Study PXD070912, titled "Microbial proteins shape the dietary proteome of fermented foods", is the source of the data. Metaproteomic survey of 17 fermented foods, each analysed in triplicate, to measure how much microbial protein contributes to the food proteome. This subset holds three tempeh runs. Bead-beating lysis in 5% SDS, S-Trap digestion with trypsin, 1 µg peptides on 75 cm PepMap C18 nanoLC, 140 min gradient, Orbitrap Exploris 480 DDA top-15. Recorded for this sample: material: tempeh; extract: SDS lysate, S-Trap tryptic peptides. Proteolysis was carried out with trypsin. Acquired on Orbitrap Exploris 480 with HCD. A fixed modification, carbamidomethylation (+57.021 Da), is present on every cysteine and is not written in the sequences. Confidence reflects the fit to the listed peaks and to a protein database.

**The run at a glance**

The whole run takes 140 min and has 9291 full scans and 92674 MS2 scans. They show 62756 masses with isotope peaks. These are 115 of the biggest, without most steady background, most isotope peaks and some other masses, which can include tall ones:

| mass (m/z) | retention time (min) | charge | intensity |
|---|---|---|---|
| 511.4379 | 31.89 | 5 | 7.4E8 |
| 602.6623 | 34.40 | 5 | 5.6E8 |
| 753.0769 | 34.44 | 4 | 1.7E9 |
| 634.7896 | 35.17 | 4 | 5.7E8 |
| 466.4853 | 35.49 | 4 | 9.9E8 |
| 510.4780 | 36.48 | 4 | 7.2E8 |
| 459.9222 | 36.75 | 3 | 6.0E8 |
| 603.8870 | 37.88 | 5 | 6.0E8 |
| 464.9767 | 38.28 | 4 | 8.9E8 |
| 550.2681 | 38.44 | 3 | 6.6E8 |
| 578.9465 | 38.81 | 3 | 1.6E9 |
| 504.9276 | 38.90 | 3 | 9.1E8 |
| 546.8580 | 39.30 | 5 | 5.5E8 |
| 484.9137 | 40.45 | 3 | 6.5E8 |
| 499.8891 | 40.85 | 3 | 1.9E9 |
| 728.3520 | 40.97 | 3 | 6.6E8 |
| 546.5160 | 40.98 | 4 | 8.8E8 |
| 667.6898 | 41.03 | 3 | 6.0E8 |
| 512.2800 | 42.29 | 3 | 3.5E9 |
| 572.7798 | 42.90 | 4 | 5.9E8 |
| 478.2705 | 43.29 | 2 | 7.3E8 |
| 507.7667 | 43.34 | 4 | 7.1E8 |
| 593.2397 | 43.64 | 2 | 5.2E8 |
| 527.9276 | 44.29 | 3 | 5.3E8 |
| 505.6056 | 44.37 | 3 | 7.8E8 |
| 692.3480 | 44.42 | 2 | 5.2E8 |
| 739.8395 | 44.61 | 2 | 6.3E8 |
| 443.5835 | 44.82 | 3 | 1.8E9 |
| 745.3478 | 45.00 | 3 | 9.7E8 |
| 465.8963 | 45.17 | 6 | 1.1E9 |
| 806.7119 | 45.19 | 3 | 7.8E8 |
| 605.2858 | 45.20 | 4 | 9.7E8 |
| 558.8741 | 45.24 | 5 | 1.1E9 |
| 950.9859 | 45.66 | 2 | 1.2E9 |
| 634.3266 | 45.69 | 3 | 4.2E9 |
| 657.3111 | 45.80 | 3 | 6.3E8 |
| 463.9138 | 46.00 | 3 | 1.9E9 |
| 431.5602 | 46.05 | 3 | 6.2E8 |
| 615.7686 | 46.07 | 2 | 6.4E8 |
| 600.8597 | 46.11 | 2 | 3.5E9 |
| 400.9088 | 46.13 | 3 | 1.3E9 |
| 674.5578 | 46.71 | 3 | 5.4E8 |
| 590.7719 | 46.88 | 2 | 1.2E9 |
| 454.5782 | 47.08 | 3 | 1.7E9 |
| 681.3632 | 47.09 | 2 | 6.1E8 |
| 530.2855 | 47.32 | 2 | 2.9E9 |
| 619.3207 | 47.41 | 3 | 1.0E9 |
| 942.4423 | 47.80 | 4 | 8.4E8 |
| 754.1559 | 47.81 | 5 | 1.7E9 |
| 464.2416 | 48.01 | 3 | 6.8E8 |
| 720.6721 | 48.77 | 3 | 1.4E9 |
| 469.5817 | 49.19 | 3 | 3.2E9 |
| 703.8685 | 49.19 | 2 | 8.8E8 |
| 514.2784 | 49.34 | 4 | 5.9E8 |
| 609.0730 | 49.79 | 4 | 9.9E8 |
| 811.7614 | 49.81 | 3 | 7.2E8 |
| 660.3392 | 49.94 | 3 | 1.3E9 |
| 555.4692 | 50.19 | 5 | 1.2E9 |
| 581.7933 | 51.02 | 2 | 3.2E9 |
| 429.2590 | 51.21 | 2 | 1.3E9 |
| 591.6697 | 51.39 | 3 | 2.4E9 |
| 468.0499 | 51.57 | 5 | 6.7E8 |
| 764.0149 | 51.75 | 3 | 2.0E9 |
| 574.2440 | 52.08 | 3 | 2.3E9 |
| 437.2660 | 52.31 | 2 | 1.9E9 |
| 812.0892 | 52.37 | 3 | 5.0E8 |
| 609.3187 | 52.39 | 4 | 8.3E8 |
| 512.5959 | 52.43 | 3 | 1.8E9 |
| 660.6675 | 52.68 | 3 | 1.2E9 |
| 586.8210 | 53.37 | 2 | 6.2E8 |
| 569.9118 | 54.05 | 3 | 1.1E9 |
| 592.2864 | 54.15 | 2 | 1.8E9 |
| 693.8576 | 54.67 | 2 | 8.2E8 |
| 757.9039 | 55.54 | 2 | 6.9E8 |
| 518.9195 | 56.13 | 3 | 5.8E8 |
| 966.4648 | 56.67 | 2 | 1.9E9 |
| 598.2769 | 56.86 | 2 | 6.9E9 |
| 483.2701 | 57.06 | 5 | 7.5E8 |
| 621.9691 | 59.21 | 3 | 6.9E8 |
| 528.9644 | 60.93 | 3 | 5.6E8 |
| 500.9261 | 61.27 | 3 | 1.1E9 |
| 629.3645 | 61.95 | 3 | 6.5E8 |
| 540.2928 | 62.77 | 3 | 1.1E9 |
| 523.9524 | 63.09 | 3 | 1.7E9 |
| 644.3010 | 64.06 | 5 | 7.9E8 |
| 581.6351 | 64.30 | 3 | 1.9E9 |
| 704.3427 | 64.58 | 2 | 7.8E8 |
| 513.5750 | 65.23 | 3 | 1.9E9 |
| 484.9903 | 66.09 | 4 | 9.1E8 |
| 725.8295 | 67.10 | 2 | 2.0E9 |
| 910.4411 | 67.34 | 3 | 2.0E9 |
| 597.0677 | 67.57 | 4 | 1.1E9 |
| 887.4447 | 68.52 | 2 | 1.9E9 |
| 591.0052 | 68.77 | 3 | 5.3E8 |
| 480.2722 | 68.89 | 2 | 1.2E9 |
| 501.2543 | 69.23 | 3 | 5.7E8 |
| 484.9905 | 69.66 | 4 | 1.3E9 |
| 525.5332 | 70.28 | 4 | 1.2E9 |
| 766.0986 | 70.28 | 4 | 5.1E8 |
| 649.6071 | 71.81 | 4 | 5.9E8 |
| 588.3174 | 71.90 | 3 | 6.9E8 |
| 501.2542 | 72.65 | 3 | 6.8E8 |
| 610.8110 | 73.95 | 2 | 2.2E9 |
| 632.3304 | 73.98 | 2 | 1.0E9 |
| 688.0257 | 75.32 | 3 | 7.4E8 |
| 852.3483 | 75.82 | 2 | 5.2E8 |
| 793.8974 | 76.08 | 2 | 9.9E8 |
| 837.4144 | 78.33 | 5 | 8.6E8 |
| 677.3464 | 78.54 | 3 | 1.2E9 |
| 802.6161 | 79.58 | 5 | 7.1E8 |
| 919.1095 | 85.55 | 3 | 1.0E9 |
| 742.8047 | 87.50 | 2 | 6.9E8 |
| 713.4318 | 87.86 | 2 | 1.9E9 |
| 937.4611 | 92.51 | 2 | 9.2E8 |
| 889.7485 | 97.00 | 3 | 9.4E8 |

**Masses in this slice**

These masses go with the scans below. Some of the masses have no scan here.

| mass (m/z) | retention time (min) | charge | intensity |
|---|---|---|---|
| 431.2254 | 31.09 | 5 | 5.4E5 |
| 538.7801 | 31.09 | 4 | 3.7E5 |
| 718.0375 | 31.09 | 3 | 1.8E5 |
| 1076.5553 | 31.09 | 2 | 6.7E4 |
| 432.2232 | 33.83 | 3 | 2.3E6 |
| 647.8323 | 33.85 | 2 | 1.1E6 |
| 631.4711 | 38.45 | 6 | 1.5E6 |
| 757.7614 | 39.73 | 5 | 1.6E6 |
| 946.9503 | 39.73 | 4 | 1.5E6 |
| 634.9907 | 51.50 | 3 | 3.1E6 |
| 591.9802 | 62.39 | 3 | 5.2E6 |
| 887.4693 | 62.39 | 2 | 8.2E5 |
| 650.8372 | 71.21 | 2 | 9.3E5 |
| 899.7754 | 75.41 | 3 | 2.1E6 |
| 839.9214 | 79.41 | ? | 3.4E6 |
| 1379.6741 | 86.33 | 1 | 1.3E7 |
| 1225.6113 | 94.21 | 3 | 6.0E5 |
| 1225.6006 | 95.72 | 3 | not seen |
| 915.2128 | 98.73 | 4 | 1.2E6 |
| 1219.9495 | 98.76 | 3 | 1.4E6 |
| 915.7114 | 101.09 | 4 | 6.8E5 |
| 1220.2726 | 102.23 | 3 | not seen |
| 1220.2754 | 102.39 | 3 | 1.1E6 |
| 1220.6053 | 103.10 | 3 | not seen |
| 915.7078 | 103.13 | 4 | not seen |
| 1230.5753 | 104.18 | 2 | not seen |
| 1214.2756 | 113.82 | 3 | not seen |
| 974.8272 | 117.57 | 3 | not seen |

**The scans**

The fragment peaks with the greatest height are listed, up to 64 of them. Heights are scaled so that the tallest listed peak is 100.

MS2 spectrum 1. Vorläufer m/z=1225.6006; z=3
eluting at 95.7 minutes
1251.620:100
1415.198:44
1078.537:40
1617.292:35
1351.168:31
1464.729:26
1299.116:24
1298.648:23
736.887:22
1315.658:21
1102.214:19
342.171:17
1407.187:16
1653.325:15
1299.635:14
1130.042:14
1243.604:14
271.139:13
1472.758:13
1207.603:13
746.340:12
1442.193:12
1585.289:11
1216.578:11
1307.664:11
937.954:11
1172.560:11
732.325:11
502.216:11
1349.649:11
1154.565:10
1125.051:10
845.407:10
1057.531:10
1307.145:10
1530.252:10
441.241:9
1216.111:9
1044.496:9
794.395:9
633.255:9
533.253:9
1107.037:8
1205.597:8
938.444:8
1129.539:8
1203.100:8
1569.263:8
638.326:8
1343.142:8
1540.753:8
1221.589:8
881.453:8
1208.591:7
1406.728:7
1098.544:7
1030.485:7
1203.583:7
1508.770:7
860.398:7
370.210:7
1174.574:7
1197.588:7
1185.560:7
Annotated peaks: y6 = 746.340 | y20++ = 1130.042 | y23++ = 1299.116 | y24++ = 1349.649 | y27++ = 1540.753 | y28++ = 1569.263 | y30++ = 1653.325 | y32+++ = 1154.565 | b3 = 271.139 | b4 = 370.210 | b5 = 441.241 | y21-NH3++ = 1185.560
Candidate: VNGVAPGPVWTPIQPASKPAEM(+15.99)IQNLGCEVPMN(+0.98)R
Confidence in the match: long shot, 25%
Not ruled out: VNGVAPGPVWTPIQPASKPAEMIQ(+0.98)NLGCEVPM(+15.99)NR - long shot, 20%; VNGVAPGPVWTPIQPASKPAEM(+15.99)IQN(+0.98)LGCEVPMNR - long shot, 10%; something unlisted - toss-up, 45%

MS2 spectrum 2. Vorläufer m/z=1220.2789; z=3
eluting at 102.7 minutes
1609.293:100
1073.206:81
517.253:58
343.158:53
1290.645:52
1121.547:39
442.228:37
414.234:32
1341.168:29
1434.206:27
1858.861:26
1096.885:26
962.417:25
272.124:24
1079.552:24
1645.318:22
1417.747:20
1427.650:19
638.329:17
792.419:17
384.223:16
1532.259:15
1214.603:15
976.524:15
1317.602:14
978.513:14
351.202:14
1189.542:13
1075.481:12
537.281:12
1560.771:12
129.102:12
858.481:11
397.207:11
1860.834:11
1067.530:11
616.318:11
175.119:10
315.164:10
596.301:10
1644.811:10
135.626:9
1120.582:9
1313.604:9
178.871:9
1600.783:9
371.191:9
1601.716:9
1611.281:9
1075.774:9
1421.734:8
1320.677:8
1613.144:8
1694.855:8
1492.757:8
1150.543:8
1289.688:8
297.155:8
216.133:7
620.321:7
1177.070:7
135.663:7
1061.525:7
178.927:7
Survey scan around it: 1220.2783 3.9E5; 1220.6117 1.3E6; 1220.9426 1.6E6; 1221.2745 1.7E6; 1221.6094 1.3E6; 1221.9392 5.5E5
Annotated peaks: y1 = 175.119 | y4 = 517.253 | y5 = 616.318 | y8 = 962.417 | y10 = 1189.542 | y11 = 1317.602 | y16 = 1858.861 | y20++ = 1121.547 | y23++ = 1290.645 | y24++ = 1341.168 | y25++ = 1434.206 | y27++ = 1532.259 | y28++ = 1560.771 | y29++ = 1609.293 | y30++ = 1644.811 | b3 = 272.124 | b4 = 371.191 | b5 = 442.228 | b7 = 596.301 | b9 = 792.419 | b10 = 978.513 | b11 = 1079.552 | b13 = 1289.688 | b14 = 1417.747 | y21-NH3++ = 1177.070 | y29-NH3++ = 1600.783 | b20-NH3++ = 976.524 | a5 = 414.234 | precursor-NH3+++ = 1214.603 | internal-SK = 216.133 | internal-QPA = 297.155 | internal-N(+0.98)GVA = 343.158 | internal-PGPV = 351.202 | internal-PASK = 384.223 | internal-PGPVW = 537.281 | internal-PGPVWT = 638.329 | y30++ M+1 = 1645.318
Candidate: VN(+0.98)GVAPGPVWTPIQPASKPAEMIQNLGCEVPMNR
Confidence in the match: very likely, 95%

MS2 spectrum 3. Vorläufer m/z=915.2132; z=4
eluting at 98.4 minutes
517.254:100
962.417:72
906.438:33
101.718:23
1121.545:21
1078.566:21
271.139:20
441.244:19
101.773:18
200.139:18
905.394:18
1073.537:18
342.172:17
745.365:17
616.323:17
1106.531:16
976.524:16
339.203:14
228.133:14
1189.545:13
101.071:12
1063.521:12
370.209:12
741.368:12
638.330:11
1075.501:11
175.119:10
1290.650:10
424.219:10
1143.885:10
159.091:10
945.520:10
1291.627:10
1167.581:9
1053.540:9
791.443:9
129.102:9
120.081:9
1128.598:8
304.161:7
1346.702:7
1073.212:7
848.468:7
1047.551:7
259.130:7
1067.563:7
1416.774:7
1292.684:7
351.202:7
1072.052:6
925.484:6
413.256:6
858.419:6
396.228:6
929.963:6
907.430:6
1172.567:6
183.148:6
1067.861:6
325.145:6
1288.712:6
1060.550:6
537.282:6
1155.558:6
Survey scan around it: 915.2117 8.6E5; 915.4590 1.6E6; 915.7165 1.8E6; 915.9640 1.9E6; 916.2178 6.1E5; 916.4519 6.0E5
Compared with scan 2, the neutral mass is about 0.99 Da lighter. Recurring here: scan 2's y1, y4, y5, y8, y10, y20++ and y23++. Moved by the same mass: that scan's b3 to 271.139, b4 to 370.209, b5 to 441.244, b9 to 791.443, b11 to 1078.566.
Annotated peaks: y1 = 175.119 | y4 = 517.254 | y4++ = 259.130 | y5 = 616.323 | y6 = 745.365 | y7 = 905.394 | y8 = 962.417 | y9 = 1075.501 | y10 = 1189.545 | y20++ = 1121.545 | y23++ = 1290.650 | y29+++ = 1073.212 | b3 = 271.139 | b4 = 370.209 | b5 = 441.244 | b9 = 791.443 | b11 = 1078.566 | b13 = 1288.712 | b14 = 1416.774 | b5-NH3 = 424.219 | b11-H2O = 1060.550 | internal-NL-CO = 200.139 | internal-NL = 228.133 | internal-PIQ = 339.203 | internal-PGPV = 351.202 | internal-PGPVW = 537.282 | internal-PGPVWT = 638.330 | imm. Q = 101.071 | imm. W = 159.091 | y29+++ M+1 = 1073.537
Candidate: VNGVAPGPVWTPIQPASKPAEMIQNLGCEVPMNR
Confidence in the match: very likely, 90%

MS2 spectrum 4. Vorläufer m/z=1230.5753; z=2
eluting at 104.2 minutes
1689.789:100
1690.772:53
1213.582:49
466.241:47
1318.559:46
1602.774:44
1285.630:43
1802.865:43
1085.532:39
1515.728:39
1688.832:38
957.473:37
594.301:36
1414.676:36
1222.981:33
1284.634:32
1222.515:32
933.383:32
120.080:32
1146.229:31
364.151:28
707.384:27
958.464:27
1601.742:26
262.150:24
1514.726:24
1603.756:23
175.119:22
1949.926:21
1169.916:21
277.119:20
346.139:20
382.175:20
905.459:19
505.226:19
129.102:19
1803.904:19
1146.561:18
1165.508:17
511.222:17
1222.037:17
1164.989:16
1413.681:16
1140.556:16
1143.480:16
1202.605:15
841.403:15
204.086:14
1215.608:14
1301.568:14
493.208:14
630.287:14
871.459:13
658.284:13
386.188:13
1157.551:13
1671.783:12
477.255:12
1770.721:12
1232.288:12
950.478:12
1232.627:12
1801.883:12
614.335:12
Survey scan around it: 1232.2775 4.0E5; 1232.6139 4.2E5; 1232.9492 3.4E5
Annotated peaks: none made
Candidate: no confident match

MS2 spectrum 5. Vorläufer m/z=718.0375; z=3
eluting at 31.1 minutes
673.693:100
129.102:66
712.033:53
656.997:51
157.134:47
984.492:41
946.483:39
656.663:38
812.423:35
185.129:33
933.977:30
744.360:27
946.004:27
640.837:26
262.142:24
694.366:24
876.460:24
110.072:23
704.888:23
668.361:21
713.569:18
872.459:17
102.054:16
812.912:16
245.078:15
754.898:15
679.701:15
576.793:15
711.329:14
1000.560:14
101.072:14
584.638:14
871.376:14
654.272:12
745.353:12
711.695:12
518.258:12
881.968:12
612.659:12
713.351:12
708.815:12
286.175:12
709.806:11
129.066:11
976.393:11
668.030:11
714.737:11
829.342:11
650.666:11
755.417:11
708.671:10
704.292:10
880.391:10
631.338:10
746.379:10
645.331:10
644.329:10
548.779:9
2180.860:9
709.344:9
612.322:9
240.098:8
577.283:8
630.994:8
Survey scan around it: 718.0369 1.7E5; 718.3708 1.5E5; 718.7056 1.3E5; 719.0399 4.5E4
Annotated peaks: y2 = 262.142 | y5 = 518.258 | y7 = 744.360 | y8 = 872.459 | y9 = 1000.560 | y15++ = 754.898 | y16++ = 812.423 | y17++ = 876.460 | y18++ = 933.977 | y19++ = 984.492 | y20+++ = 694.366 | b2 = 185.129 | b3 = 286.175 | b6 = 644.329 | b12++ = 576.793 | b13++ = 640.837 | b14++ = 704.888 | b18++ = 881.968 | b19++ = 946.004 | y12-H2O++ = 631.338 | y15-NH3++ = 746.379 | a2 = 157.134 | precursor-H2O+++ = 712.033 | internal-GA = 129.066 | imm. Q = 101.072 | imm. E = 102.054 | imm. H = 110.072
Candidate: ALTDKDASAAAHKKPEGAQKD
Confidence in the match: near certain, 99%

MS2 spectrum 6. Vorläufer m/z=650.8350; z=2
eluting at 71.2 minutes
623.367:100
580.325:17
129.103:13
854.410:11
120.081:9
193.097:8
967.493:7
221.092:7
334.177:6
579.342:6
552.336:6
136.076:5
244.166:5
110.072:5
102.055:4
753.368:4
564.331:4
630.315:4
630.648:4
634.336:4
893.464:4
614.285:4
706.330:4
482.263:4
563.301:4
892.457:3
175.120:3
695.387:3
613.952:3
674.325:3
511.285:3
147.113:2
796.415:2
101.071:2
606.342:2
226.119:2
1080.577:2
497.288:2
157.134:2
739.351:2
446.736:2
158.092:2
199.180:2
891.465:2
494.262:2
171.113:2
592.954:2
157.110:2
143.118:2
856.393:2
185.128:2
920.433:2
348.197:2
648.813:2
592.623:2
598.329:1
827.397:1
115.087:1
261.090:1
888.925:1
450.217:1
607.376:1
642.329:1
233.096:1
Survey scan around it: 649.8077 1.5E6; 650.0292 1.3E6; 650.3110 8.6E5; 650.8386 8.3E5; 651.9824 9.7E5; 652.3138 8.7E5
Annotated peaks: y1 = 147.113 | y2 = 244.166 | y4 = 494.262 | y6 = 753.368 | y7 = 854.410 | y8 = 967.493 | y9 = 1080.577 | b2 = 221.092 | b3 = 334.177 | y1-H2O = 129.103 | a2 = 193.097 | imm. Y = 136.076
Candidate: GYLLTCVSYPK
Confidence in the match: near certain, 99%

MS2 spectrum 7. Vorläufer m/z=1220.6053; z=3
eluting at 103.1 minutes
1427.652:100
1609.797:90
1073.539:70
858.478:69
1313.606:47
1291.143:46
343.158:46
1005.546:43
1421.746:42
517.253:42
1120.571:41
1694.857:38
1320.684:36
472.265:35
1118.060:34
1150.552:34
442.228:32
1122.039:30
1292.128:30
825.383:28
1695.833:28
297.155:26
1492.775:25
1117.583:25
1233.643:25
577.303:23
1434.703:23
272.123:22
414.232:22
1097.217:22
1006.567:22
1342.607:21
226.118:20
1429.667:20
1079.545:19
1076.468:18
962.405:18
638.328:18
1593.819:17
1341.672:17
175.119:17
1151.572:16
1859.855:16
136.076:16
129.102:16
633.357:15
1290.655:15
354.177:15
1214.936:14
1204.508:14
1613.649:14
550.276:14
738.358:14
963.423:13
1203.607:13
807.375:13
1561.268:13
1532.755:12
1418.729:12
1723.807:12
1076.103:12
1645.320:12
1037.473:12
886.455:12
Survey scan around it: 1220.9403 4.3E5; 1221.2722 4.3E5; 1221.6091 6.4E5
Compared with scan 2, this peptide measures about 0.98 Da heavier. The peaks in common include scan 2's b3, b5, b11, y1, y4 and y8. Shifted by that mass, divided by the ion's charge: that scan's y16 to 1859.855, y20++ to 1122.039, y23++ to 1291.143, y24++ to 1341.672, y25++ to 1434.703.
Annotated peaks: y1 = 175.119 | y4 = 517.253 | y8 = 962.405 | y16 = 1859.855 | y20++ = 1122.039 | y23++ = 1291.143 | y24++ = 1341.672 | y25++ = 1434.703 | y27++ = 1532.755 | y28++ = 1561.268 | y29++ = 1609.797 | y30++ = 1645.320 | y31++ = 1694.857 | b3 = 272.123 | b5 = 442.228 | b11 = 1079.545 | a5 = 414.232 | precursor-NH3+++ = 1214.936 | internal-APG = 226.118 | internal-QPA = 297.155 | internal-PGPVWT = 638.328
Candidate: VN(+0.98)GVAPGPVWTPIQPASKPAEMIQN(+0.98)LGCEVPMNR
Confidence in the match: toss-up, 55%
Not ruled out: VN(+0.98)GVAPGPVWTPIQPASKPAEMIQ(+0.98)NLGCEVPMNR - long shot, 30%

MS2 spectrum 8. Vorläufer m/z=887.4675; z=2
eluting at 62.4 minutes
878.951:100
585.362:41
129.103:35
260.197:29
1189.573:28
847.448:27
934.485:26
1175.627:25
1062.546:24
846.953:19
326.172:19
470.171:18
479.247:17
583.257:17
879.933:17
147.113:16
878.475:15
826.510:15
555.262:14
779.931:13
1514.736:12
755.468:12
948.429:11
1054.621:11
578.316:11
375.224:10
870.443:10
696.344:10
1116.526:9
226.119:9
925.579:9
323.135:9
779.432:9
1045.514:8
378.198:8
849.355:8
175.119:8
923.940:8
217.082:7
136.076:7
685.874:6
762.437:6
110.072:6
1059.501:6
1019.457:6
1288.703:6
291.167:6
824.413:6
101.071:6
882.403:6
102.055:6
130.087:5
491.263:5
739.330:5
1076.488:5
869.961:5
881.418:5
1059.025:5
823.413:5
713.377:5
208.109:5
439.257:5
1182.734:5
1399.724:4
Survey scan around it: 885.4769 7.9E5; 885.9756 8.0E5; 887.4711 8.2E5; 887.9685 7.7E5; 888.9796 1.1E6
Annotated peaks: y1 = 147.113 | y2 = 260.197 | y3 = 375.224 | y5 = 585.362 | y7 = 755.468 | y8 = 826.510 | y9 = 925.579 | y10 = 1054.621 | y15++ = 779.432 | b2 = 217.082 | b8 = 849.355 | b9 = 948.429 | b10 = 1019.457 | b11 = 1076.488 | b12 = 1189.573 | b15 = 1514.736 | y1-H2O = 129.103 | y1-NH3 = 130.087 | precursor-NH3++ = 878.951 | internal-PID = 326.172 | internal-LPID = 439.257 | imm. E = 102.055 | y15++ M+1 = 779.931
Candidate: SESSSNKEVAGLPIDLK
Confidence in the match: near certain, 99%

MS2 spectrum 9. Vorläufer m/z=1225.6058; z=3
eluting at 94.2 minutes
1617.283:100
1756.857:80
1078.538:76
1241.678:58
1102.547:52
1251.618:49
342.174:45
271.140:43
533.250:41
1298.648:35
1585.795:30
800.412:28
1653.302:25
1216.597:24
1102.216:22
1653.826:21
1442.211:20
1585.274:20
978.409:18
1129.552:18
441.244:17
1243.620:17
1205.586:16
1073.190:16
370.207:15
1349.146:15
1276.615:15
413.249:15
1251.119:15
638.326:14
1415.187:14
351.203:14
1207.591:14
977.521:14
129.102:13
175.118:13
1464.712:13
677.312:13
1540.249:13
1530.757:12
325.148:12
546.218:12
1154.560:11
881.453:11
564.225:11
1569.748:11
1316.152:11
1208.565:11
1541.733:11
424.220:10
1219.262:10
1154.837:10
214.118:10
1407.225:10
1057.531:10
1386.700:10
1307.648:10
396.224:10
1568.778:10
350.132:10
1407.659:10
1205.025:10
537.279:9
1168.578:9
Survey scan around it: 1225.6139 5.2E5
Annotated peaks: y1 = 175.118 | y4 = 533.250 | y8 = 978.409 | y20++ = 1129.552 | y23++ = 1298.648 | y24++ = 1349.146 | y25++ = 1442.211 | y27++ = 1540.249 | y28++ = 1568.778 | y29++ = 1617.283 | b2 = 214.118 | b3 = 271.140 | b4 = 370.207 | b5 = 441.244 | b10 = 977.521 | b5-NH3 = 424.220 | a5 = 413.249 | precursor-H2O+++ = 1219.262 | internal-NGVA = 342.174 | internal-PGPV = 351.203 | internal-PGPVW = 537.279 | internal-PGPVWT = 638.326
Candidate: VNGVAPGPVWTPIQPASKPAEMIQNLGCEVPM(+15.99)NR picked at isotope +1
Confidence in the match: likely, 80%
Not ruled out: VNGVAPGPVWTPIQPASKPAEMIQNLGCEVP(+15.99)MNR picked at isotope +1 - long shot, 10%

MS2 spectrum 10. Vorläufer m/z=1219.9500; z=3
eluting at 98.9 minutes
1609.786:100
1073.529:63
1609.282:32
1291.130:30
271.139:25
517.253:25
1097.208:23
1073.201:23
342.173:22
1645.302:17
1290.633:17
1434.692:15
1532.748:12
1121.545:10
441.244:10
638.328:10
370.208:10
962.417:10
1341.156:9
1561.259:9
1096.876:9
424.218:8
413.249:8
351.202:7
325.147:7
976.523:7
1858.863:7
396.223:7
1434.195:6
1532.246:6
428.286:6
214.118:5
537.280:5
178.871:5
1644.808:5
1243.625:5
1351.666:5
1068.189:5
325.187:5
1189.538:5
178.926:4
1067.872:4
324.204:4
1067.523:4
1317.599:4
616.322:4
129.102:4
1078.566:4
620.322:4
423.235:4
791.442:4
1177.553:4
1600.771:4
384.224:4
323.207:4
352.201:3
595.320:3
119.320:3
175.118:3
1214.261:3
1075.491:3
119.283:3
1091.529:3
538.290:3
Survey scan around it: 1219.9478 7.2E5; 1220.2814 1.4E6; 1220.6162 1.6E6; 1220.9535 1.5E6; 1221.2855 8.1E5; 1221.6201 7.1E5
The same neutral mass as scan 3, in a different charge state and at about the same time. Shared peaks include scan 3's y1, y4, y5, y8, y9, y10, y20++ and y23++.
Annotated peaks: y1 = 175.118 | y4 = 517.253 | y5 = 616.322 | y8 = 962.417 | y9 = 1075.491 | y10 = 1189.538 | y11 = 1317.599 | y16 = 1858.863 | y20++ = 1121.545 | y23++ = 1290.633 | y24++ = 1341.156 | y25++ = 1434.195 | y27++ = 1532.246 | y29++ = 1609.282 | y30++ = 1644.808 | b2 = 214.118 | b3 = 271.139 | b4 = 370.208 | b5 = 441.244 | b6 = 538.290 | b7 = 595.320 | b9 = 791.442 | b11 = 1078.566 | y29-NH3++ = 1600.771 | b4-H2O = 352.201 | b5-H2O = 423.235 | b5-NH3 = 424.218 | a5 = 413.249 | precursor-NH3+++ = 1214.261 | internal-GVAP = 325.187 | internal-PGPV = 351.202 | internal-PASK = 384.224 | internal-PGPVW = 537.280 | internal-PGPVWT = 638.328 | y23++ M+1 = 1291.130 | y25++ M+1 = 1434.692 | y27++ M+1 = 1532.748 | y29++ M+1 = 1609.786 | y30++ M+1 = 1645.302
Candidate: VNGVAPGPVWTPIQPASKPAEMIQNLGCEVPMNR
Confidence in the match: near certain, 99%

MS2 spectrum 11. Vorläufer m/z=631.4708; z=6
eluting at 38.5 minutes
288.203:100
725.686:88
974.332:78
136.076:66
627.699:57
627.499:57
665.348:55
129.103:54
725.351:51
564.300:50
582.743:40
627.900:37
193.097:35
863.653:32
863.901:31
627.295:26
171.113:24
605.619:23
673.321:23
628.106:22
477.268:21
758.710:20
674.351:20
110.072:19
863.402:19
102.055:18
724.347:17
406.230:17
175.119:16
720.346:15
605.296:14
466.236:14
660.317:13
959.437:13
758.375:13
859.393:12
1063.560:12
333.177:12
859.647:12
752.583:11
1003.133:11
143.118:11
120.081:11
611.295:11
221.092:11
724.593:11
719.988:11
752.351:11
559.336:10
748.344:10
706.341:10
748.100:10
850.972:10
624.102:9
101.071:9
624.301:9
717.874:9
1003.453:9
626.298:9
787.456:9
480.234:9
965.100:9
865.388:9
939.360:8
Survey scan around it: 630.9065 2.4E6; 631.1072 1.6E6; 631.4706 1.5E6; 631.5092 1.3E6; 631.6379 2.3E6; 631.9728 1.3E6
Annotated peaks: y4 = 406.230 | y5 = 477.268 | y6 = 564.300 | y7 = 665.348 | y7++ = 333.177 | y11 = 1063.560 | y14++ = 717.874 | b2 = 171.113 | y1-H2O = 129.103 | a2 = 143.118 | imm. Q = 101.071 | imm. E = 102.055 | imm. H = 110.072 | imm. Y = 136.076
Candidate: LGYGDDTTEKTQTNHKEENTSNEKPSTITSATSAK
Confidence in the match: toss-up, 60%
Not ruled out: something unlisted - toss-up, 40%

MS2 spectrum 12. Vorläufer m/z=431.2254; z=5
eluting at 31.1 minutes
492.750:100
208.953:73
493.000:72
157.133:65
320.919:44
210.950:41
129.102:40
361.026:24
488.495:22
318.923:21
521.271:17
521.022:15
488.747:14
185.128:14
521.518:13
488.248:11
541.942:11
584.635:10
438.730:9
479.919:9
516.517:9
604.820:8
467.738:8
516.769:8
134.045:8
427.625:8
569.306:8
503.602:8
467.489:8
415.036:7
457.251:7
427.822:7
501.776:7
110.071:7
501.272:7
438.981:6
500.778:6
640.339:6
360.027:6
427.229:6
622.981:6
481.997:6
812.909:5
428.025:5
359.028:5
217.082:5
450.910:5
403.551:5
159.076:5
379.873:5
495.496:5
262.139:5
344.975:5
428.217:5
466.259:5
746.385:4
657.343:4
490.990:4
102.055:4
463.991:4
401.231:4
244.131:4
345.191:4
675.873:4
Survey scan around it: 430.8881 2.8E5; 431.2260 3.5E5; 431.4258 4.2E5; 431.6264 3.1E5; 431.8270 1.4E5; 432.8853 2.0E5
Annotated peaks: y1 = 134.045 | y2 = 262.139 | y9++ = 500.778 | y10++ = 569.306 | y10+++ = 379.873 | y11++ = 604.820 | y11+++ = 403.551 | y12++ = 640.339 | y12+++ = 427.229 | y13+++ = 450.910 | y14+++ = 479.919 | y15+++ = 503.602 | y16+++ = 541.942 | y17+++ = 584.635 | y18+++ = 622.981 | b2 = 185.128 | y2-H2O = 244.131 | y15-NH3++ = 746.385 | b9-H2O++ = 428.217 | a2 = 157.133 | precursor-H2O^5 = 427.625 | precursor-NH3^5 = 427.822 | imm. E = 102.055 | imm. H = 110.071 | precursor-NH3^5 M+1 = 428.025
Candidate: ALTDKDASAAAHKKPEGAQKD
Confidence in the match: near certain, 99%

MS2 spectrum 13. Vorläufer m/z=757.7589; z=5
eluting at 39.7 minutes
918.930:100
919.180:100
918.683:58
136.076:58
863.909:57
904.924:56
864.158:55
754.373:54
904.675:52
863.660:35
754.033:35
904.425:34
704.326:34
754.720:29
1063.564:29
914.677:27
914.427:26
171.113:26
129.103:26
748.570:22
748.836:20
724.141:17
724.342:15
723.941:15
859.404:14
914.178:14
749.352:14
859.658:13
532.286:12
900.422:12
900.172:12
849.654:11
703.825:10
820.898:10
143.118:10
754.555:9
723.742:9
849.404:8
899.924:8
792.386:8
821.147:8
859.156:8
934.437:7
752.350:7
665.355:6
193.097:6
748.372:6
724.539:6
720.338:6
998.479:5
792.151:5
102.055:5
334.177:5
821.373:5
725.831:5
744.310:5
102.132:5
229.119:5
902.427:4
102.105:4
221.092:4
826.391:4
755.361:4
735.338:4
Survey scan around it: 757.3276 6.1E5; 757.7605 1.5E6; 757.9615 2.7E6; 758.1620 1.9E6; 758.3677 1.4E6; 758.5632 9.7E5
Annotated peaks: y7 = 665.355 | y11 = 1063.564 | y11++ = 532.286 | y19++ = 998.479 | y21+++ = 754.373 | y22+++ = 792.386 | y25+++ = 902.427 | y33^5 = 723.742 | b2 = 171.113 | b3 = 334.177 | y1-H2O = 129.103 | a2 = 143.118 | imm. E = 102.055 | imm. Y = 136.076 | y33^5 M+1 = 723.941 | y33^5 M+2 = 724.141 | y33^5 M+3 = 724.342
Candidate: LGYGDDTTEKTQTNHKEENTSN(+0.98)EKPSTITSATSAK
Confidence in the match: long shot, 20%
Not ruled out: LGYGDDTTEKTQTNHKEEN(+0.98)TSNEKPSTITSATSAK - long shot, 20%; LGYGDDTTEKTQTN(+0.98)HKEENTSNEKPSTITSATSAK - long shot, 10%; LGYGDDTTEKTQTNHKEENTSNEKPSTITSATSAK picked at isotope +1 - long shot, 5%; something unlisted - toss-up, 45%

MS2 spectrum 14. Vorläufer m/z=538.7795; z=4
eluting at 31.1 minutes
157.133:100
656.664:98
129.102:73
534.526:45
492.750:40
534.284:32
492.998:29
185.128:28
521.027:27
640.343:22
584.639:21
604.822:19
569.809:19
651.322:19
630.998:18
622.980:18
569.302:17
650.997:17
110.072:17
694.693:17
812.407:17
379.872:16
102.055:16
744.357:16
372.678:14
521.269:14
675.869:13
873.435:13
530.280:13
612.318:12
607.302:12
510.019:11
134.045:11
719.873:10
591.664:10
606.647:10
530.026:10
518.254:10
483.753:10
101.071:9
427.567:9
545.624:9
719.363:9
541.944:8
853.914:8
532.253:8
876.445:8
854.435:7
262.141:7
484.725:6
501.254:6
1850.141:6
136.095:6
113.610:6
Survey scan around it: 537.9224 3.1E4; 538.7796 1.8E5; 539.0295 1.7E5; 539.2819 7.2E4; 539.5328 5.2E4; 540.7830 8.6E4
The same neutral mass as scan 12, in a different charge state and at about the same time. Recurring here: scan 12's y2, y10++, y10+++, y11++, y12++, y16+++, y17+++ and y18+++.
Annotated peaks: y1 = 134.045 | y2 = 262.141 | y5 = 518.254 | y7 = 744.357 | y7++ = 372.678 | y10++ = 569.302 | y10+++ = 379.872 | y11++ = 604.822 | y12++ = 640.343 | y13++ = 675.869 | y14++ = 719.363 | y16++ = 812.407 | y16+++ = 541.944 | y17++ = 876.445 | y17+++ = 584.639 | y18+++ = 622.980 | y19+++ = 656.664 | y19++++ = 492.750 | b2 = 185.128 | b9 = 873.435 | b16+++ = 545.624 | b19+++ = 630.998 | y8-H2O = 854.435 | a2 = 157.133 | precursor-H2O++++ = 534.284 | precursor-NH3++++ = 534.526 | imm. Q = 101.071 | imm. E = 102.055 | imm. H = 110.072 | y19++++ M+1 = 492.998 | y10++ M+1 = 569.809
Candidate: ALTDKDASAAAHKKPEGAQKD
Confidence in the match: near certain, 99%

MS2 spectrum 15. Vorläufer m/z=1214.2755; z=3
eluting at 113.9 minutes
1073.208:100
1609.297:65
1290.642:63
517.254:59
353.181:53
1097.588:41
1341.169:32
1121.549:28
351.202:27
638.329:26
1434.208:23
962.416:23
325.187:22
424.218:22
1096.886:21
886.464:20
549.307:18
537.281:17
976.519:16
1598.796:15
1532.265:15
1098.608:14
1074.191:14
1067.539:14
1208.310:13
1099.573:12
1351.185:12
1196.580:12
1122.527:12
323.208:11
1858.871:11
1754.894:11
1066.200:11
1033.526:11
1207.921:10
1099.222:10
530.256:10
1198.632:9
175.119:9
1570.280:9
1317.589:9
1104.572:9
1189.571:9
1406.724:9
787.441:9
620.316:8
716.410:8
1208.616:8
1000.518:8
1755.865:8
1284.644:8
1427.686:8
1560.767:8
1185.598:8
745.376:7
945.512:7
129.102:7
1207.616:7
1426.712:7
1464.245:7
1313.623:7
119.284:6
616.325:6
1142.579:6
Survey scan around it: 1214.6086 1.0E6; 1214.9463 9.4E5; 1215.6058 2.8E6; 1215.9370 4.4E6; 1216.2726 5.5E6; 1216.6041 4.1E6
Annotated peaks: y1 = 175.119 | y4 = 517.254 | y5 = 616.325 | y6 = 745.376 | y8 = 962.416 | y11 = 1317.589 | y16 = 1858.871 | y20++ = 1121.549 | y23++ = 1290.642 | y24++ = 1341.169 | y25++ = 1434.208 | y27++ = 1532.265 | y28++ = 1560.767 | y29++ = 1609.297 | b4 = 353.181 | b5 = 424.218 | a4 = 325.187 | internal-PGPV = 351.202 | internal-PGPVW = 537.281 | internal-PGPVWT = 638.329
Candidate: VN(-17.03)GVAPGPVWTPIQPASKPAEMIQNLGCEVPMNR
Confidence in the match: long shot, 35%
Not ruled out: something unlisted - likely, 65%

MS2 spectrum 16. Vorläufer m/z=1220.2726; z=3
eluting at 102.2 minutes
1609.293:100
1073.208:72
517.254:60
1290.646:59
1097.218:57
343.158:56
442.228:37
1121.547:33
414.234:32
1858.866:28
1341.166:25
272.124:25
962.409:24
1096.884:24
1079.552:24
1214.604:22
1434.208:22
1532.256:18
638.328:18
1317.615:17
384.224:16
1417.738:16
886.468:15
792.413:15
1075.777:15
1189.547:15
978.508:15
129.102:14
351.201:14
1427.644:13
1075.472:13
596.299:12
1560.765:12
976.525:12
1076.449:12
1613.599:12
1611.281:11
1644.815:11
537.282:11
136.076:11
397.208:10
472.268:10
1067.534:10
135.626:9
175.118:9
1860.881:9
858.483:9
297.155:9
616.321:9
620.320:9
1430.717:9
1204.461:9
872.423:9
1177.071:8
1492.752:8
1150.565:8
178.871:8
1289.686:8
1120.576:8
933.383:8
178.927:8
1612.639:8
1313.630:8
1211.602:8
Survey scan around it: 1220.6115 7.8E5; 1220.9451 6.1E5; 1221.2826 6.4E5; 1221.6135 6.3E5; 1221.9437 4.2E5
Same precursor as scan 2 and at about the same time. Recurring here: scan 2's y20++, y23++, y24++, y25++, y27++, y28++, y29++ and y30++.
Annotated peaks: y1 = 175.118 | y4 = 517.254 | y5 = 616.321 | y8 = 962.409 | y10 = 1189.547 | y11 = 1317.615 | y16 = 1858.866 | y20++ = 1121.547 | y23++ = 1290.646 | y24++ = 1341.166 | y25++ = 1434.208 | y27++ = 1532.256 | y28++ = 1560.765 | y29++ = 1609.293 | y30++ = 1644.815 | b3 = 272.124 | b5 = 442.228 | b7 = 596.299 | b9 = 792.413 | b10 = 978.508 | b11 = 1079.552 | b13 = 1289.686 | b14 = 1417.738 | y21-NH3++ = 1177.071 | b20-NH3++ = 976.525 | b31-H2O++ = 1611.281 | a5 = 414.234 | precursor-NH3+++ = 1214.604 | internal-QPA = 297.155 | internal-N(+0.98)GVA = 343.158 | internal-PGPV = 351.201 | internal-PASK = 384.224 | internal-PGPVW = 537.282 | internal-PGPVWT = 638.328
Candidate: VN(+0.98)GVAPGPVWTPIQPASKPAEMIQNLGCEVPMNR
Confidence in the match: very likely, 95%

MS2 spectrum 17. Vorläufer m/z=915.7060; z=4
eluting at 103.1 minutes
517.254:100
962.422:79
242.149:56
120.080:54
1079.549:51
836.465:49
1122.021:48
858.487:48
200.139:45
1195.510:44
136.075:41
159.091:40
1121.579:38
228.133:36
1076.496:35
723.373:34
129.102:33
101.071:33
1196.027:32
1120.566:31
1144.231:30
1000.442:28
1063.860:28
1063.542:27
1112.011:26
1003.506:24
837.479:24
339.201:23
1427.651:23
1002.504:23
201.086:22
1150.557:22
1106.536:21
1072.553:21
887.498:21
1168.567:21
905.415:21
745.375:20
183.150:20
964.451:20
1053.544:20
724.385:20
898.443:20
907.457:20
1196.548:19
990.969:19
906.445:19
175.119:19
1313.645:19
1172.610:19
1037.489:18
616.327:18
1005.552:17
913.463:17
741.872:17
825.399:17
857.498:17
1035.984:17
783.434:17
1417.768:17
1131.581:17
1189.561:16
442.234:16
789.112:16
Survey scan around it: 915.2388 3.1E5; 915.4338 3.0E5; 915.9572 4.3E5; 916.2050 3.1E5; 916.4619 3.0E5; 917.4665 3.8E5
Against scan 2, the neutral mass is about 0.98 Da heavier. The peaks in common include scan 2's b5, b11, b14, y1, y4, y5, y8 and y10. Moved by the same mass, divided by the ion's charge: scan 2's y20++ to 1122.021.
Annotated peaks: y1 = 175.119 | y4 = 517.254 | y5 = 616.327 | y6 = 745.375 | y8 = 962.422 | y10 = 1189.561 | y20++ = 1122.021 | b5 = 442.234 | b11 = 1079.549 | b14 = 1417.768 | internal-GVA = 228.133 | internal-PIQ = 339.201 | imm. Q = 101.071 | imm. W = 159.091
Candidate: VN(+0.98)GVAPGPVWTPIQPASKPAEMIQ(+0.98)NLGCEVPMNR
Confidence in the match: toss-up, 60%
Not ruled out: VN(+0.98)GVAPGPVWTPIQPASKPAEMIQN(+0.98)LGCEVPMNR - long shot, 10%; VN(+0.98)GVAPGPVWTPIQPASKPAEMIQNLGCEVPMNR picked at isotope +1 - long shot, 10%; VN(+0.98)GVAPGPVWTPIQ(+0.98)PASKPAEMIQNLGCEVPMNR - long shot, 5%; something unlisted - long shot, 15%

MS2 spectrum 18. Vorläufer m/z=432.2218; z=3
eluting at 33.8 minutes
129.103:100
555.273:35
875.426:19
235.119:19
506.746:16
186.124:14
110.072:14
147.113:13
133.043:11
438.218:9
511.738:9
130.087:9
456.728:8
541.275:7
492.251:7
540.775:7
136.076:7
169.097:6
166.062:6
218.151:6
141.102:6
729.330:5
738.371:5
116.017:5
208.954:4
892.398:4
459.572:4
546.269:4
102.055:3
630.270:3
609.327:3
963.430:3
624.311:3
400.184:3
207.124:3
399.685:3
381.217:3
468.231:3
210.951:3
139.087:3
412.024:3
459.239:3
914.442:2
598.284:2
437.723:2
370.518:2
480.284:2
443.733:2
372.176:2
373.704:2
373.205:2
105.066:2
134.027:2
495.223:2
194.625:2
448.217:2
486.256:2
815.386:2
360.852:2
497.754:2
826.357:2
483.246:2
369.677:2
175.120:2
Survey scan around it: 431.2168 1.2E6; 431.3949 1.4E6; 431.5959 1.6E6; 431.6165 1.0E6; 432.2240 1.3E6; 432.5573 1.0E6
Annotated peaks: y1 = 147.113 | y2 = 218.151 | y3 = 381.217 | y4 = 480.284 | y5 = 609.327 | y6 = 738.371 | y7 = 875.426 | y7++ = 438.218 | y8++ = 506.746 | y9++ = 555.273 | y9+++ = 370.518 | b2 = 186.124 | b7 = 815.386 | b8 = 914.442 | y1-H2O = 129.103 | y1-NH3 = 130.087 | y9-H2O++ = 546.269 | b2-NH3 = 169.097 | b7-NH3++ = 399.685 | internal-PHH = 372.176 | internal-HEEV = 495.223 | internal-PHHEEV = 729.330 | imm. E = 102.055 | imm. H = 110.072 | imm. Y = 136.076 | b7-NH3++ M+1 = 400.184
Candidate: GKPHHEEVYAK
Confidence in the match: near certain, 99%

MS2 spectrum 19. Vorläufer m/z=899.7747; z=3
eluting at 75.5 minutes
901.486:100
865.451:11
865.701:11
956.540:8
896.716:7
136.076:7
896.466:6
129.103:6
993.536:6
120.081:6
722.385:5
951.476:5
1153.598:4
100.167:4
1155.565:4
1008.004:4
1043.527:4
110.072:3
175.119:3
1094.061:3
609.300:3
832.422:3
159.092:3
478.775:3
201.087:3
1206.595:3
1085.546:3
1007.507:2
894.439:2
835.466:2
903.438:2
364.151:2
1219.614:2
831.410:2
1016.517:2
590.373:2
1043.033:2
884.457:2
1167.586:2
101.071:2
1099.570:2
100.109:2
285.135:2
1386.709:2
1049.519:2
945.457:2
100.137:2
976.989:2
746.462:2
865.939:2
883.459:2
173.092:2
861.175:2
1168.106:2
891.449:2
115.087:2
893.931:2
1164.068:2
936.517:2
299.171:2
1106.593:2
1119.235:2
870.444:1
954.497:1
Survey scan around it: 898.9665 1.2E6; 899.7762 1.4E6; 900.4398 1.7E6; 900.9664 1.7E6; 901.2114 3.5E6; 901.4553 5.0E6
Annotated peaks: y9 = 956.540 | y9++ = 478.775 | y18++ = 865.451 | y19++ = 893.931 | y20++ = 951.476 | y21++ = 1008.004 | y22++ = 1043.527 | y23++ = 1094.061 | y24++ = 1167.586 | b2 = 201.087 | b3 = 364.151 | y1-H2O = 129.103 | y23-NH3++ = 1085.546 | a2 = 173.092 | imm. F = 120.081 | imm. Y = 136.076 | y19++ M+1 = 894.439
Candidate: EAYFTAIDGTGADN(+0.98)SGGLPPEISSAKK
Confidence in the match: likely, 65%
Not ruled out: EAYFTAIDGTGADNSGGLPPEISSAKK picked at isotope +1 - long shot, 10%; something unlisted - long shot, 25%

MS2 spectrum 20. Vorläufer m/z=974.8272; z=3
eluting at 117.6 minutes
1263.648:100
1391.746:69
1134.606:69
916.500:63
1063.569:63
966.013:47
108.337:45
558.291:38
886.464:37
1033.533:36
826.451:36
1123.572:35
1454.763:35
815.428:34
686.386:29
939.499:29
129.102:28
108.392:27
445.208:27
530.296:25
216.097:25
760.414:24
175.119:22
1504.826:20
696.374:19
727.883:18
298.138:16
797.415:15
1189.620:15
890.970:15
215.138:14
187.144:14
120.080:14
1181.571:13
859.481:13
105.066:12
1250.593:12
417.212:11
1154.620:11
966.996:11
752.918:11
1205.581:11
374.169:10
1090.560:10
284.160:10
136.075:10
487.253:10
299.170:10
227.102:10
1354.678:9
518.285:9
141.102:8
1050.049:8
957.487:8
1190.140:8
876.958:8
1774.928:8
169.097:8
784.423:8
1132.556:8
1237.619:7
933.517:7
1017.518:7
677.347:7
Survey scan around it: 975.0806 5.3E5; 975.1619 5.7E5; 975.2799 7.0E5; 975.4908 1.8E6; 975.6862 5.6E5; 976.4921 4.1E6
Annotated peaks: y4 = 518.285 | y10 = 1250.593 | y17++ = 1017.518 | y19++ = 1123.572 | y21++ = 1237.619 | y23++ = 1354.678 | b2 = 215.138 | b6 = 677.347 | y6-H2O = 760.414 | b3-H2O = 284.160 | a2 = 187.144 | imm. F = 120.080
Candidate: ITSFLDPDGWKTVLVDNQDFLKELE
Confidence in the match: very likely, 90%

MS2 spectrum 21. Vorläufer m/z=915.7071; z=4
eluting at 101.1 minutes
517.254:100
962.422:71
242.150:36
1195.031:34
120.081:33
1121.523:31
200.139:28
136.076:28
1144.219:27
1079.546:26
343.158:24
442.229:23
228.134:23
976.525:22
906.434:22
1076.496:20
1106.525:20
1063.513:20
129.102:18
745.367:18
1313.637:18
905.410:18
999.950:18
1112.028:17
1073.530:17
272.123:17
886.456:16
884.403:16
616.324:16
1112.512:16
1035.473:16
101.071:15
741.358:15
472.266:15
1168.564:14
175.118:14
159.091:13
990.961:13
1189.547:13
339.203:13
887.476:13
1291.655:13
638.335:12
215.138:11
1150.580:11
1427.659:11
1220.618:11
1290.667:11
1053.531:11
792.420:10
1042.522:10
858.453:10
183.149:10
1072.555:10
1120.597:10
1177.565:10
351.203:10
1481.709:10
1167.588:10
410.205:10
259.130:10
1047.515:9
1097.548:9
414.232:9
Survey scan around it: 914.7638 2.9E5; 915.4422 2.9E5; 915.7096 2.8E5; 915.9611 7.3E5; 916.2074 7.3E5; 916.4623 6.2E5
Annotated peaks: y1 = 175.118 | y4 = 517.254 | y4++ = 259.130 | y5 = 616.324 | y6 = 745.367 | y7 = 905.410 | y8 = 962.422 | y10 = 1189.547 | y20++ = 1121.523 | b3 = 272.123 | b5 = 442.229 | b9 = 792.420 | b11 = 1079.546 | b20-NH3++ = 976.525 | a5 = 414.232 | internal-GVA = 228.134 | internal-PIQ = 339.203 | internal-N(+0.98)GVA = 343.158 | internal-PGPV = 351.203 | imm. Q = 101.071 | imm. W = 159.091
Candidate: VN(+0.98)GVAPGPVWTPIQPASKPAEMIQNLGCEVPMNR picked at isotope +1
Confidence in the match: toss-up, 50%
Not ruled out: VN(+0.98)GVAPGPVWTPIQ(+0.98)PASKPAEMIQNLGCEVPMNR - long shot, 30%; something unlisted - long shot, 20%

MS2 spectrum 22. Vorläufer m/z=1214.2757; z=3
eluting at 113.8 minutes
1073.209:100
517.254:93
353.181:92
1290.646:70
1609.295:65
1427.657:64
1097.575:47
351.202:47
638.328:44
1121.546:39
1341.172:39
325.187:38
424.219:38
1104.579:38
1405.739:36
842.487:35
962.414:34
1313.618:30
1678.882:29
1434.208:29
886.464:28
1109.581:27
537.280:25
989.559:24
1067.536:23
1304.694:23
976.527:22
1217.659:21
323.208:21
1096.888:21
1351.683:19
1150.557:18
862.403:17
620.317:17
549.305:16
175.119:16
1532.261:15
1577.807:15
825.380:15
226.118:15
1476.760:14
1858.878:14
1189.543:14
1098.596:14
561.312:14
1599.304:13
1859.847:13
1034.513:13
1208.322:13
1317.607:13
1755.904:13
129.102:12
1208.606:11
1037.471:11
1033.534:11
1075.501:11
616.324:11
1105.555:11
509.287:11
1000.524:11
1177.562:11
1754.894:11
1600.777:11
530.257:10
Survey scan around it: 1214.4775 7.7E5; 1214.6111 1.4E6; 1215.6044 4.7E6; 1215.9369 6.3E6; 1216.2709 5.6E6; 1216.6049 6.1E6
Annotated peaks: y1 = 175.119 | y4 = 517.254 | y5 = 616.324 | y8 = 962.414 | y9 = 1075.501 | y10 = 1189.543 | y11 = 1317.607 | y16 = 1858.878 | y20++ = 1121.546 | y23++ = 1290.646 | y24++ = 1341.172 | y25++ = 1434.208 | y27++ = 1532.261 | y29++ = 1609.295 | b4 = 353.181 | b5 = 424.219 | y29-NH3++ = 1600.777 | a3 = 226.118 | a4 = 325.187 | precursor-NH3+++ = 1208.606 | internal-PGPV = 351.202 | internal-PGPVW = 537.280 | internal-PGPVWT = 638.328
Candidate: VN(-17.03)GVAPGPVWTPIQPASKPAEMIQNLGCEVPMNR
Confidence in the match: long shot, 35%
Not ruled out: something unlisted - likely, 65%

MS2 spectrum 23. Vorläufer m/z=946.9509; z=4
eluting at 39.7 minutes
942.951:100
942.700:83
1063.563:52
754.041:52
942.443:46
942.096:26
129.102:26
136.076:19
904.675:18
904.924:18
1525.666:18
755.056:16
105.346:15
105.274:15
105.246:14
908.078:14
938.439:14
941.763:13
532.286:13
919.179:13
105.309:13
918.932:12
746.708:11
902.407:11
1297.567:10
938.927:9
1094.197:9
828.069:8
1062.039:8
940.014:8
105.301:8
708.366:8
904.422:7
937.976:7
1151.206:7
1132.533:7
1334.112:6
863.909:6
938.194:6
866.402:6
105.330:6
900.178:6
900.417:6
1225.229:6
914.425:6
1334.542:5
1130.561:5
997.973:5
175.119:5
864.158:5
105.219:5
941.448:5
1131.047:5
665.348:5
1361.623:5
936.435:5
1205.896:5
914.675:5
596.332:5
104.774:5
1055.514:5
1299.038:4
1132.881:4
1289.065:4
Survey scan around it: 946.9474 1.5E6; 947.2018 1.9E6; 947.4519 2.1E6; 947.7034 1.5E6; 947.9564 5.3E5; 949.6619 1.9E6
Annotated peaks: y7 = 665.348 | y11 = 1063.563 | y11++ = 532.286 | y12++ = 596.332 | y19++ = 997.973 | y20++ = 1062.039 | y20+++ = 708.366 | y21++ = 1130.561 | y21+++ = 754.041 | y29+++ = 1055.514 | y32+++ = 1151.206 | y33++++ = 904.422 | b14 = 1525.666 | b23++ = 1297.567 | b24++ = 1361.623 | b24+++ = 908.078 | y1-H2O = 129.102 | b23-NH3++ = 1289.065 | precursor-H2O++++ = 942.443 | precursor-NH3++++ = 942.700 | imm. Y = 136.076 | y33++++ M+1 = 904.675 | y33++++ M+2 = 904.924 | precursor-NH3++++ M+1 = 942.951
Candidate: LGYGDDTTEKTQTN(+0.98)HKEENTSNEKPSTITSATSAK
Confidence in the match: long shot, 30%
Not ruled out: LGYGDDTTEKTQTNHKEENTSNEKPSTITSATSAK picked at isotope +1 - long shot, 15%; LGYGDDTTEKTQ(+0.98)TNHKEENTSNEKPSTITSATSAK - long shot, 10%; something unlisted - toss-up, 45%

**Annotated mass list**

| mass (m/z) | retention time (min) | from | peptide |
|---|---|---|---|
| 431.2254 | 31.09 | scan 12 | ALTDKDASAAAHKKPEGAQKD |
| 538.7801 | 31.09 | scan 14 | ALTDKDASAAAHKKPEGAQKD |
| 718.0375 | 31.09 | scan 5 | ALTDKDASAAAHKKPEGAQKD |
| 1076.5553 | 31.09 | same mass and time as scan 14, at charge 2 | ALTDKDASAAAHKKPEGAQKD |
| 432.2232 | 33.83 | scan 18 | GKPHHEEVYAK |
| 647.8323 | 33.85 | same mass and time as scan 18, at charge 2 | GKPHHEEVYAK |
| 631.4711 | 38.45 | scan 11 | LGYGDDTTEKTQTNHKEENTSNEKPSTITSATSAK (uncertain) |
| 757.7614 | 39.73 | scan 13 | LGYGDDTTEKTQTNHKEENTSN(+0.98)EKPSTITSATSAK (only a guess) |
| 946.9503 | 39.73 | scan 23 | LGYGDDTTEKTQTN(+0.98)HKEENTSNEKPSTITSATSAK (only a guess) |
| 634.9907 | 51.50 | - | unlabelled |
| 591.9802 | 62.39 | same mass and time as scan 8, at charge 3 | SESSSNKEVAGLPIDLK |
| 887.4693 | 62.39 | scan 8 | SESSSNKEVAGLPIDLK |
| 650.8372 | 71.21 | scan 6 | GYLLTCVSYPK |
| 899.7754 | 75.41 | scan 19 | EAYFTAIDGTGADN(+0.98)SGGLPPEISSAKK (uncertain) |
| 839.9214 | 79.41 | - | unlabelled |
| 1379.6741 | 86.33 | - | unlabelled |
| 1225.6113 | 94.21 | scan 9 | VNGVAPGPVWTPIQPASKPAEMIQNLGCEVPM(+15.99)NR picked at isotope +1 (site uncertain) |
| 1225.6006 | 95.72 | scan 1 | VNGVAPGPVWTPIQPASKPAEM(+15.99)IQNLGCEVPMN(+0.98)R (only a guess) |
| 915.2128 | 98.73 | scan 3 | VNGVAPGPVWTPIQPASKPAEMIQNLGCEVPMNR |
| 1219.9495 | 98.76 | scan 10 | VNGVAPGPVWTPIQPASKPAEMIQNLGCEVPMNR |
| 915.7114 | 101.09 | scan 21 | VN(+0.98)GVAPGPVWTPIQPASKPAEMIQNLGCEVPMNR picked at isotope +1 (uncertain) |
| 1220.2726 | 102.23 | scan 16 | VN(+0.98)GVAPGPVWTPIQPASKPAEMIQNLGCEVPMNR |
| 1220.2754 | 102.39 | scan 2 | VN(+0.98)GVAPGPVWTPIQPASKPAEMIQNLGCEVPMNR |
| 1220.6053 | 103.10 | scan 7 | VN(+0.98)GVAPGPVWTPIQPASKPAEMIQN(+0.98)LGCEVPMNR (site uncertain) |
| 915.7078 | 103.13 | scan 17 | VN(+0.98)GVAPGPVWTPIQPASKPAEMIQ(+0.98)NLGCEVPMNR (modification uncertain) |
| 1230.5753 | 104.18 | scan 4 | unlabelled |
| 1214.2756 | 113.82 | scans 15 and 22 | VN(-17.03)GVAPGPVWTPIQPASKPAEMIQNLGCEVPMNR (only a guess) |
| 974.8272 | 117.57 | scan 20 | ITSFLDPDGWKTVLVDNQDFLKELE |